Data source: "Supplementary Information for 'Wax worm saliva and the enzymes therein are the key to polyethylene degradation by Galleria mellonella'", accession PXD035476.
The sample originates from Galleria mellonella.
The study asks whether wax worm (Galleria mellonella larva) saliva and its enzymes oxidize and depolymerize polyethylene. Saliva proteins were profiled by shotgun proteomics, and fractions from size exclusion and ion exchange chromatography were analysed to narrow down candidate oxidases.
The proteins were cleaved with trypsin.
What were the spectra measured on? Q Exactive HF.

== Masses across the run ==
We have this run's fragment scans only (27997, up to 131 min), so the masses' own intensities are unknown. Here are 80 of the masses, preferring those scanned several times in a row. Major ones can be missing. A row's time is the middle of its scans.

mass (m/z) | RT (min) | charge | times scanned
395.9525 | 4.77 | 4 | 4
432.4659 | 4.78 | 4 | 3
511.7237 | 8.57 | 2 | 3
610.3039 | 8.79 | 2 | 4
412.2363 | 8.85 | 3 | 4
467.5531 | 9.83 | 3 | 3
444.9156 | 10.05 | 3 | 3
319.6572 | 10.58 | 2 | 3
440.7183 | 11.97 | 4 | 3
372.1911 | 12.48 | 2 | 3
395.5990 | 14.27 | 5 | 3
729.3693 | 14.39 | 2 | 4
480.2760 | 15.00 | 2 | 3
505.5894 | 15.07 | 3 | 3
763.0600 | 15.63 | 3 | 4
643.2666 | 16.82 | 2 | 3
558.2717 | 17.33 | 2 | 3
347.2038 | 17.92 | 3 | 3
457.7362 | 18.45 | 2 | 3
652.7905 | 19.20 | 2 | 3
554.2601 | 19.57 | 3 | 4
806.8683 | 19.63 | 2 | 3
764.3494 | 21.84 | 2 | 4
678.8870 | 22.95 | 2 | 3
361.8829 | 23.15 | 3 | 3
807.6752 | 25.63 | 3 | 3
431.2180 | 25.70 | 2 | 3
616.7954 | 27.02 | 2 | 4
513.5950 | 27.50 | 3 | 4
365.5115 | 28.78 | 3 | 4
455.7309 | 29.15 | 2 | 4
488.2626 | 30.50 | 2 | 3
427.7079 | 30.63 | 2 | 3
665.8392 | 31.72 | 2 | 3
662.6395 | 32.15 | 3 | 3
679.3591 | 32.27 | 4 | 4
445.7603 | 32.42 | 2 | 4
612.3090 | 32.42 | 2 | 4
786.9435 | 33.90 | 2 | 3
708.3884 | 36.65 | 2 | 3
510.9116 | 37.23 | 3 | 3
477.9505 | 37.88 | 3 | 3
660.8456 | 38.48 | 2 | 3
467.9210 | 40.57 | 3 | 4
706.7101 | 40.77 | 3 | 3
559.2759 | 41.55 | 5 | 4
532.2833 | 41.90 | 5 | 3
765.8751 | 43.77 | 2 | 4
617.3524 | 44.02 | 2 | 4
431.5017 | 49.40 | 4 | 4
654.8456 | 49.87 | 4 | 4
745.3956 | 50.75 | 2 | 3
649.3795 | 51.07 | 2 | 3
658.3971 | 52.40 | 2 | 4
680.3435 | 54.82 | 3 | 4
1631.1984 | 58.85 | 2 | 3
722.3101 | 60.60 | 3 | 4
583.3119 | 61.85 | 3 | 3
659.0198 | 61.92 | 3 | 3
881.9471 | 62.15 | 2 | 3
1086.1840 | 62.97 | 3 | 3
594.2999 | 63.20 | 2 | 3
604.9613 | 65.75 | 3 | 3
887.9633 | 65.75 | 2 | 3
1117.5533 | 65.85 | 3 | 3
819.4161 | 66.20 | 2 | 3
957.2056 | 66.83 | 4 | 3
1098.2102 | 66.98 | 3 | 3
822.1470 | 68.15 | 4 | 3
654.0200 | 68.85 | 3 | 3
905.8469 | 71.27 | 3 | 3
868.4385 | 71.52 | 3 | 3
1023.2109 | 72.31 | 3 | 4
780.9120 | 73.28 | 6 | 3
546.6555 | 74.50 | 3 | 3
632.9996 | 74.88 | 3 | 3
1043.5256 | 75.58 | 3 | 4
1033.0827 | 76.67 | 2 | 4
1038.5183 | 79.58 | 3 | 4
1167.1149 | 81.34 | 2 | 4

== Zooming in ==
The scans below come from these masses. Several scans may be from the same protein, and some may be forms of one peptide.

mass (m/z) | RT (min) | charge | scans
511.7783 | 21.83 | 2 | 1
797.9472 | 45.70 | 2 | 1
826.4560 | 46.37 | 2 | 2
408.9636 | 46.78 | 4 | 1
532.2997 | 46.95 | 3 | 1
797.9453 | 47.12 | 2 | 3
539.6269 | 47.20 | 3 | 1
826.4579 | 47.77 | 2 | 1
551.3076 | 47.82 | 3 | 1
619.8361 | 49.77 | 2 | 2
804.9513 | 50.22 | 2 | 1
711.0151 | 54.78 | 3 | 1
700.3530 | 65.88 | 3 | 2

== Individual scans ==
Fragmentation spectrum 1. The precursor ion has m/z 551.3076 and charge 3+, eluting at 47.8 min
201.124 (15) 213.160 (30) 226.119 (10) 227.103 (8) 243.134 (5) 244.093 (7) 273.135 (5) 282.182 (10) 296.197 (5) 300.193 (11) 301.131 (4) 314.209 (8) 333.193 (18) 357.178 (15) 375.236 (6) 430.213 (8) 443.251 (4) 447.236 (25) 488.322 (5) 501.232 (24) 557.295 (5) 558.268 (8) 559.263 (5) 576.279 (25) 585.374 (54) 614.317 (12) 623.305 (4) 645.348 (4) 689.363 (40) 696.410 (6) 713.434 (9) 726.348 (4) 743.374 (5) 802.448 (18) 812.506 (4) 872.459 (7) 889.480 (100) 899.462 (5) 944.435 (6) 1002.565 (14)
Rank 1: LSNE(+57.02)LPEVQPLSLR [45%] or (+57.02)-LSNELPEVQPLSLR [25%]
From: Basic juvenile hormone-suppressible protein 2-like (LOC113516016, A0A6J1WMG8), if the peptide is right
Peaks accounted for under the best match:
m/z 201.124: b2
m/z 296.197: int. LSL-H2O
m/z 314.209: int. LSL
m/z 357.178: int. EVQ
m/z 375.236: y3
m/z 488.322: y4
m/z 501.232: b4
m/z 585.374: y5
m/z 614.317: b5
m/z 696.410: y6-NH3
m/z 713.434: y6
m/z 812.506: y7

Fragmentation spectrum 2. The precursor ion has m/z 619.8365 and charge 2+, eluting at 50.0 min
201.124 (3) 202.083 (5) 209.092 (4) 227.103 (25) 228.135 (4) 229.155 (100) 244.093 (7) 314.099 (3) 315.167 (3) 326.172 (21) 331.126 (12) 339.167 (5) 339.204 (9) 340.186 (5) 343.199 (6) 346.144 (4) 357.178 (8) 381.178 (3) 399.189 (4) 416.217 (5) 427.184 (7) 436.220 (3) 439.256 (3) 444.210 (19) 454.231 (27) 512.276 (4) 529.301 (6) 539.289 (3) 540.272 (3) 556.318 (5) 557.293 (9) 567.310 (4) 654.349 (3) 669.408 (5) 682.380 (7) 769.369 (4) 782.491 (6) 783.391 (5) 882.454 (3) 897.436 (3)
Rank 1: LSNELPEVQPL [99%]
From: Basic juvenile hormone-suppressible protein 2-like (LOC113516016, A0A6J1WMG8)
Peaks accounted for:
m/z 201.124: b2
m/z 202.083: int. SN
m/z 209.092: int. PE-H2O
m/z 227.103: int. PE
m/z 228.135: int. VQ
m/z 229.155: y2
m/z 244.093: int. NE
m/z 315.167: b3
m/z 326.172: int. PEV
m/z 331.126: int. SNE
m/z 339.167: int. NEL-H2O
m/z 339.204: y3-H2O
m/z 340.186: y3-NH3
m/z 357.178: int. NEL
m/z 416.217: a4
m/z 427.184: b4-NH3
m/z 439.256: y4-NH3
m/z 444.210: b4
m/z 454.231: int. NELP
m/z 529.301: a5
m/z 539.289: b5-H2O
m/z 540.272: b5-NH3
m/z 557.293: b5
m/z 567.310: y5-H2O
m/z 654.349: b6
m/z 682.380: y6
m/z 783.391: b7
m/z 882.454: b8

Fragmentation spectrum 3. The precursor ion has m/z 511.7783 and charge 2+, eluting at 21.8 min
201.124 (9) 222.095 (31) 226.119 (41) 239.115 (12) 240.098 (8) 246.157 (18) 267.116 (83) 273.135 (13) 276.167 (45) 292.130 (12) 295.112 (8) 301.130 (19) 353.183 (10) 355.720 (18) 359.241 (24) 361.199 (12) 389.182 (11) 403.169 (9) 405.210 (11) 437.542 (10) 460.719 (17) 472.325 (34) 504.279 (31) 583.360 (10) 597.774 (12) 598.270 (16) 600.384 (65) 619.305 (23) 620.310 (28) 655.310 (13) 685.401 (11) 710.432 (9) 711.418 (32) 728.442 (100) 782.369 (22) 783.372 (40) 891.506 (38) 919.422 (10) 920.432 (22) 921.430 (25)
Rank 1: MYQQILAR [99%]
From: Basic juvenile hormone-suppressible protein 2-like (LOC113516016, A0A6J1WMG8)
Peaks accounted for:
m/z 246.157: y2
m/z 267.116: a2
m/z 292.130: int. YQ
m/z 295.112: b2
m/z 359.241: y3
m/z 472.325: y4
m/z 583.360: y5-NH3
m/z 600.384: y5
m/z 711.418: y6-NH3
m/z 728.442: y6
m/z 891.506: y7

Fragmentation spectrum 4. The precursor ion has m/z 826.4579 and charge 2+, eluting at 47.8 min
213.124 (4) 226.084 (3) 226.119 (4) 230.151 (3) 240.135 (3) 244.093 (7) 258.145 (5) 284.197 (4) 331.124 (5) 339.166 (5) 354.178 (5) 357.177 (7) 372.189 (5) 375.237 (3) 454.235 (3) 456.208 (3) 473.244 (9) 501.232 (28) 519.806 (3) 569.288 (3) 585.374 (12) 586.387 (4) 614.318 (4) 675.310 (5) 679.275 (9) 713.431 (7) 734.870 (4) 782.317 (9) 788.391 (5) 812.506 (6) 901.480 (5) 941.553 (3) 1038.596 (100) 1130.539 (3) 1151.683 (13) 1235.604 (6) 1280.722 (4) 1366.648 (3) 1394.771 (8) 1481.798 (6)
Rank 1: (+57.02)-LSNELPEVQPLSLR [85%]
From: Basic juvenile hormone-suppressible protein 2-like (LOC113516016, A0A6J1WMG8)
Peaks accounted for:
m/z 226.084: int. NE-H2O
m/z 226.119: int. QP
m/z 230.151: a2
m/z 240.135: b2-H2O
m/z 244.093: int. NE
m/z 258.145: b2
m/z 331.124: int. SNE
m/z 339.166: int. NEL-H2O
m/z 354.178: b3-H2O
m/z 357.177: int. NEL
m/z 372.189: b3
m/z 375.237: y3
m/z 454.235: int. NELP
m/z 501.232: b4
m/z 519.806: y9^2
m/z 585.374: y5
m/z 614.318: b5
m/z 713.431: y6
m/z 812.506: y7
m/z 941.553: y8
m/z 1038.596: y9
m/z 1151.683: y10
m/z 1280.722: y11
m/z 1394.771: y12
m/z 1481.798: y13

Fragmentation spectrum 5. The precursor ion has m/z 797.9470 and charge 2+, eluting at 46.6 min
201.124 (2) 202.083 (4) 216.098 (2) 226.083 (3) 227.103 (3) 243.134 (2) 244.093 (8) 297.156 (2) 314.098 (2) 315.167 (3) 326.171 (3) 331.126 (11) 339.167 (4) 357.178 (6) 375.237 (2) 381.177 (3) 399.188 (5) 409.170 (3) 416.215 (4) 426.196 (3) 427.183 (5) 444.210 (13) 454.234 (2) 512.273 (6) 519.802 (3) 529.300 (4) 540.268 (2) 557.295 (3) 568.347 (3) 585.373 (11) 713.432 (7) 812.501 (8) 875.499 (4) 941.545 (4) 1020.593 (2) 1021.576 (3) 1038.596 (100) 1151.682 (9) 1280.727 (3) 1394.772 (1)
Relative to scan 4, the neutral mass is about 57.02 Da lighter. The peaks in common include scan 4's y6, y7, y8, y9, y9^2, y10, y11 and y12. Shifted by that mass: that scan's b2 to 201.124, b3 to 315.167, b4 to 444.210, b5 to 557.295.
Rank 1: LSNELPEVQPLSLR [99%]
From: Basic juvenile hormone-suppressible protein 2-like (LOC113516016, A0A6J1WMG8)
Peaks accounted for:
m/z 201.124: b2
m/z 202.083: int. SN
m/z 216.098: int. NE-CO
m/z 226.083: int. NE-H2O
m/z 227.103: int. PE
m/z 243.134: int. EL
m/z 244.093: int. NE
m/z 297.156: b3-H2O
m/z 315.167: b3
m/z 326.171: int. PEV
m/z 331.126: int. SNE
m/z 339.167: int. NEL-H2O
m/z 357.178: int. NEL
m/z 375.237: y3
m/z 416.215: a4
m/z 426.196: b4-H2O
m/z 427.183: b4-NH3
m/z 444.210: b4
m/z 454.234: int. NELP
m/z 519.802: y9^2
m/z 529.300: a5
m/z 540.268: b5-NH3
m/z 557.295: b5
m/z 568.347: y5-NH3
m/z 585.373: y5
m/z 713.432: y6
m/z 812.501: y7
m/z 941.545: y8
m/z 1020.593: y9-H2O
m/z 1021.576: y9-NH3
m/z 1038.596: y9
m/z 1151.682: y10
m/z 1280.727: y11
m/z 1394.772: y12

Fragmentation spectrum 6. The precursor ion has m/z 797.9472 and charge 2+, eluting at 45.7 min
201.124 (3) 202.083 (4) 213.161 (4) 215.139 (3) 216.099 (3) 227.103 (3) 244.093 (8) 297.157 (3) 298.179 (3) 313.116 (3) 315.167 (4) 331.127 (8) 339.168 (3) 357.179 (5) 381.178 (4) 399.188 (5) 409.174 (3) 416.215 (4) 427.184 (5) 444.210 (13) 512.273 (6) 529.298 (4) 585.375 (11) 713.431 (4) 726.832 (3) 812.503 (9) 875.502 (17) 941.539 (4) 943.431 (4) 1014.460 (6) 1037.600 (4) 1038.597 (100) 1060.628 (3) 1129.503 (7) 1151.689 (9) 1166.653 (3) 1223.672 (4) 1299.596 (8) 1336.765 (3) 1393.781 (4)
The same precursor as scan 5. Shared peaks include that scan's b3, b4, y5, y6, y7, y8, y9 and y10.
Rank 1: LSNELPEVQPLSLR [99%]
From: Basic juvenile hormone-suppressible protein 2-like (LOC113516016, A0A6J1WMG8)
Peaks accounted for:
m/z 201.124: b2
m/z 202.083: int. SN
m/z 216.099: int. NE-CO
m/z 227.103: int. PE
m/z 244.093: int. NE
m/z 297.157: b3-H2O
m/z 298.179: int. PLS
m/z 313.116: int. SNE-H2O
m/z 315.167: b3
m/z 331.127: int. SNE
m/z 339.168: int. NEL-H2O
m/z 357.179: int. NEL
m/z 416.215: a4
m/z 427.184: b4-NH3
m/z 444.210: b4
m/z 585.375: y5
m/z 713.431: y6
m/z 812.503: y7
m/z 941.539: y8
m/z 1038.597: y9
m/z 1151.689: y10

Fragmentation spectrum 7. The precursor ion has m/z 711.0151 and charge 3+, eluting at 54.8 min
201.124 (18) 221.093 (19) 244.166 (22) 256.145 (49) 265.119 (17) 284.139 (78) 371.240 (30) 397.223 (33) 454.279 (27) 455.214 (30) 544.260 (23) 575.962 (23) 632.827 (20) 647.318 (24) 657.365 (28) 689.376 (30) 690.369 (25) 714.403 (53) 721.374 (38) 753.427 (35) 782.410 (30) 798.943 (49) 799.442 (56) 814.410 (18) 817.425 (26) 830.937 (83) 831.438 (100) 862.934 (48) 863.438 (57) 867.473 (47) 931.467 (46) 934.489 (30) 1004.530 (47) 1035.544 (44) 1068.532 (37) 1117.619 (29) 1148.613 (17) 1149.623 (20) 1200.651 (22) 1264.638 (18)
Rank 1: GYWPWLM(+15.99)LHNGIEM(+15.99)PVR [99%]
From: Basic juvenile hormone-suppressible protein 2-like (LOC113516016, A0A6J1WMG8)
Peaks accounted for:
m/z 221.093: b2
m/z 371.240: y3
m/z 454.279: y4-CH4SO
m/z 647.318: y5
m/z 721.374: y12^2
m/z 753.427: y7-CH4SO
m/z 782.410: y13-CH4SO^2
m/z 814.410: y13^2
m/z 817.425: y7
m/z 830.937: y14-CH4SO^2
m/z 831.438: y14-CH4SO^2 M+1
m/z 862.934: y14^2
m/z 863.438: y14^2 M+1
m/z 867.473: y8-CH4SO
m/z 931.467: y8
m/z 1004.530: y9-CH4SO
m/z 1068.532: y9
m/z 1117.619: y10-CH4SO

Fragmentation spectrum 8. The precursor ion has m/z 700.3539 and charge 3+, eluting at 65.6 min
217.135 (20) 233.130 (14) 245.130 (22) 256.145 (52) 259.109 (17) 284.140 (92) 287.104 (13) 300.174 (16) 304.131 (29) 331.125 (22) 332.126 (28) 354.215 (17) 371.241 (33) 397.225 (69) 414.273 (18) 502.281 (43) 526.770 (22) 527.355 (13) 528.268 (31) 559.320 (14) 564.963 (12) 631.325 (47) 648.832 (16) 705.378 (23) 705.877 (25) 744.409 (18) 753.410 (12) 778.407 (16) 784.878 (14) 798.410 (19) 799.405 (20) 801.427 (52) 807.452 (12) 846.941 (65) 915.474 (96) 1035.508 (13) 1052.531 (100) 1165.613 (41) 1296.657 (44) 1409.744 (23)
Compared with scan 7, this peptide measures about 31.98 Da lighter. The peaks in common include scan 7's y3. Moved by the same mass, divided by the ion's charge: that scan's y12^2 to 705.378, y13^2 to 798.410, y14^2 to 846.941.
Rank 1: GYWPWLMLHNGIEMPVR [99%]
From: Basic juvenile hormone-suppressible protein 2-like (LOC113516016, A0A6J1WMG8)
Peaks accounted for:
m/z 217.135: int. LM-CO
m/z 245.130: int. LM
m/z 256.145: int. WP-CO
m/z 284.140: int. WP
m/z 300.174: int. WL
m/z 354.215: y3-NH3
m/z 371.241: y3
m/z 397.225: int. PWL
m/z 502.281: y4
m/z 526.770: y9^2
m/z 528.268: int. PWLM
m/z 564.963: y14^3
m/z 631.325: y5
m/z 648.832: y11^2
m/z 705.378: y12^2
m/z 705.877: y12^2 M+1
m/z 744.409: y6
m/z 778.407: int. PWLMLH
m/z 798.410: y13^2
m/z 801.427: y7
m/z 846.941: y14^2
m/z 915.474: y8
m/z 1035.508: y9-NH3
m/z 1052.531: y9
m/z 1165.613: y10
m/z 1296.657: y11
m/z 1409.744: y12

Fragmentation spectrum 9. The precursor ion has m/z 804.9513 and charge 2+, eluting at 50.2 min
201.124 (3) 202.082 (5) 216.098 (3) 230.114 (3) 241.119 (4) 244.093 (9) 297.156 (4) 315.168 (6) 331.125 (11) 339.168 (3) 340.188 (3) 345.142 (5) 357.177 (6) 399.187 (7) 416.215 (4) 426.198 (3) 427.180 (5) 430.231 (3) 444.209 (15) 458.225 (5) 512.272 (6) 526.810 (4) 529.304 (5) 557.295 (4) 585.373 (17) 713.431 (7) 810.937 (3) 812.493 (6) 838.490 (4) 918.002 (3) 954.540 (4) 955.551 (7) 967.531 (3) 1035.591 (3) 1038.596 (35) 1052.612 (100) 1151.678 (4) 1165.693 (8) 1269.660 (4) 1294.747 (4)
Relative to scan 6, the neutral mass is about 14.01 Da heavier. Recurring here: that scan's b2, b3, b4, y5, y6 and y7. Moved by the same mass: scan 6's y8 to 955.551, y9 to 1052.612, y10 to 1165.693.
Rank 1: LSNELPE(+14.02)VQPLSLR [90%]
From: Basic juvenile hormone-suppressible protein 2-like (LOC113516016, A0A6J1WMG8)
Peaks accounted for:
m/z 201.124: b2
m/z 202.082: int. SN
m/z 216.098: int. NE-CO
m/z 241.119: int. PE(+14.02)
m/z 244.093: int. NE
m/z 297.156: b3-H2O
m/z 315.168: b3
m/z 331.125: int. SNE
m/z 339.168: int. NEL-H2O
m/z 340.188: int. ELP
m/z 357.177: int. NEL
m/z 416.215: a4
m/z 426.198: b4-H2O
m/z 427.180: b4-NH3
m/z 444.209: b4
m/z 526.810: y9^2
m/z 557.295: b5
m/z 585.373: y5
m/z 713.431: y6
m/z 812.493: y7
m/z 955.551: y8
m/z 1035.591: y9-NH3
m/z 1052.612: y9
m/z 1165.693: y10
m/z 1294.747: y11

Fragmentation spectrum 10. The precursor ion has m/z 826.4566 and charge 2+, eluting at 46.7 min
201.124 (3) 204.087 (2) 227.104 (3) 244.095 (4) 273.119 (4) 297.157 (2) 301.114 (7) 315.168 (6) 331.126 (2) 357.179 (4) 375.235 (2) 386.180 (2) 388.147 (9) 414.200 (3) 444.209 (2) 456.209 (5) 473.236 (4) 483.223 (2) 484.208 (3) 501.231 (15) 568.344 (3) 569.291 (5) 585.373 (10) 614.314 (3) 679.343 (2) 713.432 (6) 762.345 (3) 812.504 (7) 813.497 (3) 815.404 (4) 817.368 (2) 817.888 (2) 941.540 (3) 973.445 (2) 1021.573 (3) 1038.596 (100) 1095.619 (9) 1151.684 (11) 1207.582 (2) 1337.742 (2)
The same precursor as scan 4. A modification may sit on another residue here, which would move the fragments between the two sites. Recurring here: scan 4's b5, y3, y5, y6, y7, y8, y9 and y10.
Rank 1: LSNE(+57.02)LPEVQPLSLR [90%]
From: Basic juvenile hormone-suppressible protein 2-like (LOC113516016, A0A6J1WMG8)
Peaks accounted for:
m/z 201.124: b2
m/z 227.104: int. PE
m/z 273.119: int. NE(+57.02)-CO
m/z 297.157: b3-H2O
m/z 301.114: int. NE(+57.02)
m/z 315.168: b3
m/z 357.179: int. EVQ
m/z 375.235: y3
m/z 388.147: int. SNE(+57.02)
m/z 414.200: int. NE(+57.02)L
m/z 473.236: a4
m/z 483.223: b4-H2O
m/z 484.208: b4-NH3
m/z 501.231: b4
m/z 568.344: y5-NH3
m/z 585.373: y5
m/z 614.314: b5
m/z 713.432: y6
m/z 812.504: y7
m/z 941.540: y8
m/z 1021.573: y9-NH3
m/z 1038.596: y9
m/z 1151.684: y10
m/z 1337.742: y11

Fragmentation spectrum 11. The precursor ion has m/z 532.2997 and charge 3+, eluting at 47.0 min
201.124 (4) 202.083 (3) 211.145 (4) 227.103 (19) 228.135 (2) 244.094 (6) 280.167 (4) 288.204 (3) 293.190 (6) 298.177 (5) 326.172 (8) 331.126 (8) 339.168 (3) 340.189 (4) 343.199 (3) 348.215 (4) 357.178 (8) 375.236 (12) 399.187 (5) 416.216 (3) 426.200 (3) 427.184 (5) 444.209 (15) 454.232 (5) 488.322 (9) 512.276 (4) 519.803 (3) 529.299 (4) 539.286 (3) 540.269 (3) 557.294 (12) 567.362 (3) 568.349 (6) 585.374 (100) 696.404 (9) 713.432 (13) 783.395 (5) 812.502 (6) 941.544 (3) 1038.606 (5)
Same neutral mass as scan 5, at another charge and at about the same time. Shared peaks include that scan's b5, y3, y5, y6, y7, y8, y9 and y9^2.
Rank 1: LSNELPEVQPLSLR [99%]
From: Basic juvenile hormone-suppressible protein 2-like (LOC113516016, A0A6J1WMG8)
Peaks accounted for:
m/z 201.124: b2
m/z 202.083: int. SN
m/z 211.145: int. LP
m/z 227.103: int. PE
m/z 228.135: int. VQ
m/z 244.094: int. NE
m/z 280.167: int. PLS-H2O
m/z 288.204: y2
m/z 293.190: y5^2
m/z 298.177: int. PLS
m/z 326.172: int. PEV
m/z 331.126: int. SNE
m/z 339.168: int. NEL-H2O
m/z 340.189: int. ELP
m/z 348.215: y6-H2O^2
m/z 357.178: int. NEL
m/z 375.236: y3
m/z 416.216: a4
m/z 426.200: b4-H2O
m/z 427.184: b4-NH3
m/z 444.209: b4
m/z 454.232: int. NELP
m/z 488.322: y4
m/z 519.803: y9^2
m/z 529.299: a5
m/z 539.286: b5-H2O
m/z 540.269: b5-NH3
m/z 557.294: b5
m/z 567.362: y5-H2O
m/z 568.349: y5-NH3
m/z 585.374: y5
m/z 696.404: y6-NH3
m/z 713.432: y6
m/z 783.395: b7
m/z 812.502: y7
m/z 941.544: y8
m/z 1038.606: y9

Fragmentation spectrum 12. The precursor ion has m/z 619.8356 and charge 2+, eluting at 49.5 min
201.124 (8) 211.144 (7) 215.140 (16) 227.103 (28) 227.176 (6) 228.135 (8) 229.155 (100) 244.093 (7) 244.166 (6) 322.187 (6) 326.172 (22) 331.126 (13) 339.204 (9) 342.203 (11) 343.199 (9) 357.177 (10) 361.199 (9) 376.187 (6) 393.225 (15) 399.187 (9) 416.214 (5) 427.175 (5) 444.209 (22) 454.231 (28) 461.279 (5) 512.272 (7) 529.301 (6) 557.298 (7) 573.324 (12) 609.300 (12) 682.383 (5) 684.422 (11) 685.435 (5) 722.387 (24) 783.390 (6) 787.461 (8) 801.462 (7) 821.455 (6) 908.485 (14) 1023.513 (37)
Same precursor as scan 2. The peaks in common include that scan's b2, b4, b5, b7, y2 and y6.
Rank 1: LSNELPEVQPL [99%]
From: Basic juvenile hormone-suppressible protein 2-like (LOC113516016, A0A6J1WMG8)
Peaks accounted for:
m/z 201.124: b2
m/z 211.144: y2-H2O
m/z 229.155: y2
m/z 326.172: int. PEV
m/z 331.126: int. SNE
m/z 339.204: y3-H2O
m/z 357.177: int. NEL
m/z 416.214: a4
m/z 444.209: b4
m/z 454.231: int. NELP
m/z 529.301: a5
m/z 557.298: b5
m/z 682.383: y6
m/z 783.390: b7

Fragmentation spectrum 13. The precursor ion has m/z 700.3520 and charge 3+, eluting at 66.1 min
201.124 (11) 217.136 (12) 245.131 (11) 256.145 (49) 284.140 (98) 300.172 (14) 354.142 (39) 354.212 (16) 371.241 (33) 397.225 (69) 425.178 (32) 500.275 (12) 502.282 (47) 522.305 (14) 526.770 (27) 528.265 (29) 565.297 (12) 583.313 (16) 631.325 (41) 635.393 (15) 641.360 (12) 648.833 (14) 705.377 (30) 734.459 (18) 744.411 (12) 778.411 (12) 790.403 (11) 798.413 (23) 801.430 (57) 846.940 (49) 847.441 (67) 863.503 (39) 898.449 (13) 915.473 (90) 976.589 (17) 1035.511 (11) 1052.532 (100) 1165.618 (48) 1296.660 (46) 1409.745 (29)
Same precursor as scan 8. The peaks in common include scan 8's y9^2, y10, y11, y11^2, y12, y12^2, y13^2 and y14^2.
Rank 1: GYWPWLMLHNGIEMPVR [99%]
From: Basic juvenile hormone-suppressible protein 2-like (LOC113516016, A0A6J1WMG8)
Peaks accounted for:
m/z 217.136: int. LM-CO
m/z 245.131: int. LM
m/z 256.145: int. WP-CO
m/z 284.140: int. WP
m/z 300.172: int. WL
m/z 354.212: y3-NH3
m/z 371.241: y3
m/z 397.225: int. PWL
m/z 502.282: y4
m/z 526.770: y9^2
m/z 528.265: int. PWLM
m/z 583.313: y10^2
m/z 631.325: y5
m/z 648.833: y11^2
m/z 705.377: y12^2
m/z 744.411: y6
m/z 778.411: int. PWLMLH
m/z 798.413: y13^2
m/z 801.430: y7
m/z 846.940: y14^2
m/z 847.441: y14^2 M+1
m/z 898.449: y8-NH3
m/z 915.473: y8
m/z 1035.511: y9-NH3
m/z 1052.532: y9
m/z 1165.618: y10
m/z 1296.660: y11
m/z 1409.745: y12

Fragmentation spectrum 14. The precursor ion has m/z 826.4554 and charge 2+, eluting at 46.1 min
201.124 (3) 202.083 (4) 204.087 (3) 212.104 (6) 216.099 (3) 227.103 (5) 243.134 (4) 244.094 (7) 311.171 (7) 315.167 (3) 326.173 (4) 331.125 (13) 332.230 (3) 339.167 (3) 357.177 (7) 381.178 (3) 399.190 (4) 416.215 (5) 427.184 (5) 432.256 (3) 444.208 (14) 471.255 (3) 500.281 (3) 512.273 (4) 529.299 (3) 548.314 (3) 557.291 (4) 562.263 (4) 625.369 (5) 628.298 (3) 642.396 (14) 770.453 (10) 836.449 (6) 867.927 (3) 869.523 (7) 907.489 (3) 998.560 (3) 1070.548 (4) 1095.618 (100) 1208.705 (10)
Rank 1: no peptide assigned

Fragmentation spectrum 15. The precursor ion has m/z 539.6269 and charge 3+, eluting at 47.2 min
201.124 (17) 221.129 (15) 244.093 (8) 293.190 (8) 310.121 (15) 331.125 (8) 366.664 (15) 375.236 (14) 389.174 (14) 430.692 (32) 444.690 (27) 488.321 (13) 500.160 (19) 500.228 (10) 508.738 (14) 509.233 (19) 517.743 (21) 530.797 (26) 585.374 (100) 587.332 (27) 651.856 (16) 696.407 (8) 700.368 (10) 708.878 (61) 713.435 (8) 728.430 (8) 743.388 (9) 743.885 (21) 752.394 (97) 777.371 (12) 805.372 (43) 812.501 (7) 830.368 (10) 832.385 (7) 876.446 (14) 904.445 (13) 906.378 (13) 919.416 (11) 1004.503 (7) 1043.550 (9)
Rank 1: not identified

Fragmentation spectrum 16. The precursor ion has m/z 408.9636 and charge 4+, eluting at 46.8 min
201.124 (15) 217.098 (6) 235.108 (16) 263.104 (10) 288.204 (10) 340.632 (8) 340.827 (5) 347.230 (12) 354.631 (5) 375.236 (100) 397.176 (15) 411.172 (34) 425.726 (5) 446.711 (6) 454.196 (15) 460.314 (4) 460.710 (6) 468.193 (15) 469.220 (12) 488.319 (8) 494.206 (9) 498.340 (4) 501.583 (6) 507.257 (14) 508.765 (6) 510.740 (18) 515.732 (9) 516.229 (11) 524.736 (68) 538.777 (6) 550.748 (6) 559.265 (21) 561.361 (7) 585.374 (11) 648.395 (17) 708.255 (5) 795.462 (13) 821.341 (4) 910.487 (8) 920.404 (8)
Against scan 10, the neutral mass is about 19.07 Da lighter. Shared peaks include that scan's b2, y3 and y5.
Rank 1: LSNELPEVQPLSLR with a calcium ion in place of two protons (+37.947 Da); the site is not settled [90%]
From: Basic juvenile hormone-suppressible protein 2-like (LOC113516016, A0A6J1WMG8)
Peaks accounted for:
m/z 201.124: b2
m/z 288.204: y2
m/z 375.236: y3
m/z 488.319: y4
m/z 538.777: y9^2
m/z 585.374: y5
m/z 821.341: b7
m/z 920.404: b8

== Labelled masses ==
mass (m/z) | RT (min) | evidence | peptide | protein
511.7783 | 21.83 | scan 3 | MYQQILAR | Basic juvenile hormone-suppressible protein 2-like (A0A6J1WMG8)
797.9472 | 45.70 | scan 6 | LSNELPEVQPLSLR | Basic juvenile hormone-suppressible protein 2-like (A0A6J1WMG8)
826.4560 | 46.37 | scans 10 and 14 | LSNE(+57.02)LPEVQPLSLR | Basic juvenile hormone-suppressible protein 2-like (A0A6J1WMG8)
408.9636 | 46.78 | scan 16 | LSNELPEVQPLSLR and a calcium ion in place of two protons (+37.947 Da), position not fixed by the fragments | Basic juvenile hormone-suppressible protein 2-like (A0A6J1WMG8)
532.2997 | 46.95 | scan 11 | LSNELPEVQPLSLR | Basic juvenile hormone-suppressible protein 2-like (A0A6J1WMG8)
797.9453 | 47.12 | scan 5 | LSNELPEVQPLSLR | Basic juvenile hormone-suppressible protein 2-like (A0A6J1WMG8)
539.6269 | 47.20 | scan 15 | not assigned | -
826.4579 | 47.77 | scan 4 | (+57.02)-LSNELPEVQPLSLR | Basic juvenile hormone-suppressible protein 2-like (A0A6J1WMG8)
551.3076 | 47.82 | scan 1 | LSNE(+57.02)LPEVQPLSLR (only a guess) | Basic juvenile hormone-suppressible protein 2-like (A0A6J1WMG8), if the peptide is right
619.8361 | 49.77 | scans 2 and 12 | LSNELPEVQPL | Basic juvenile hormone-suppressible protein 2-like (A0A6J1WMG8)
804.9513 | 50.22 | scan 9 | LSNELPE(+14.02)VQPLSLR | Basic juvenile hormone-suppressible protein 2-like (A0A6J1WMG8)
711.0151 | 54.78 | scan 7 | GYWPWLM(+15.99)LHNGIEM(+15.99)PVR | Basic juvenile hormone-suppressible protein 2-like (A0A6J1WMG8)
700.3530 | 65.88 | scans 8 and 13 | GYWPWLMLHNGIEMPVR | Basic juvenile hormone-suppressible protein 2-like (A0A6J1WMG8)

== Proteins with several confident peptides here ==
- Scans 2, 3, 4, 5, 6, 7, 8, 9, 10, 11, 12, 13 and 16: 4 peptides of Basic juvenile hormone-suppressible protein 2-like (LOC113516016, A0A6J1WMG8). These scans cover residues 265-272, 278-291 and 297-313 of its 754 residues. Scan 1 may belong here too.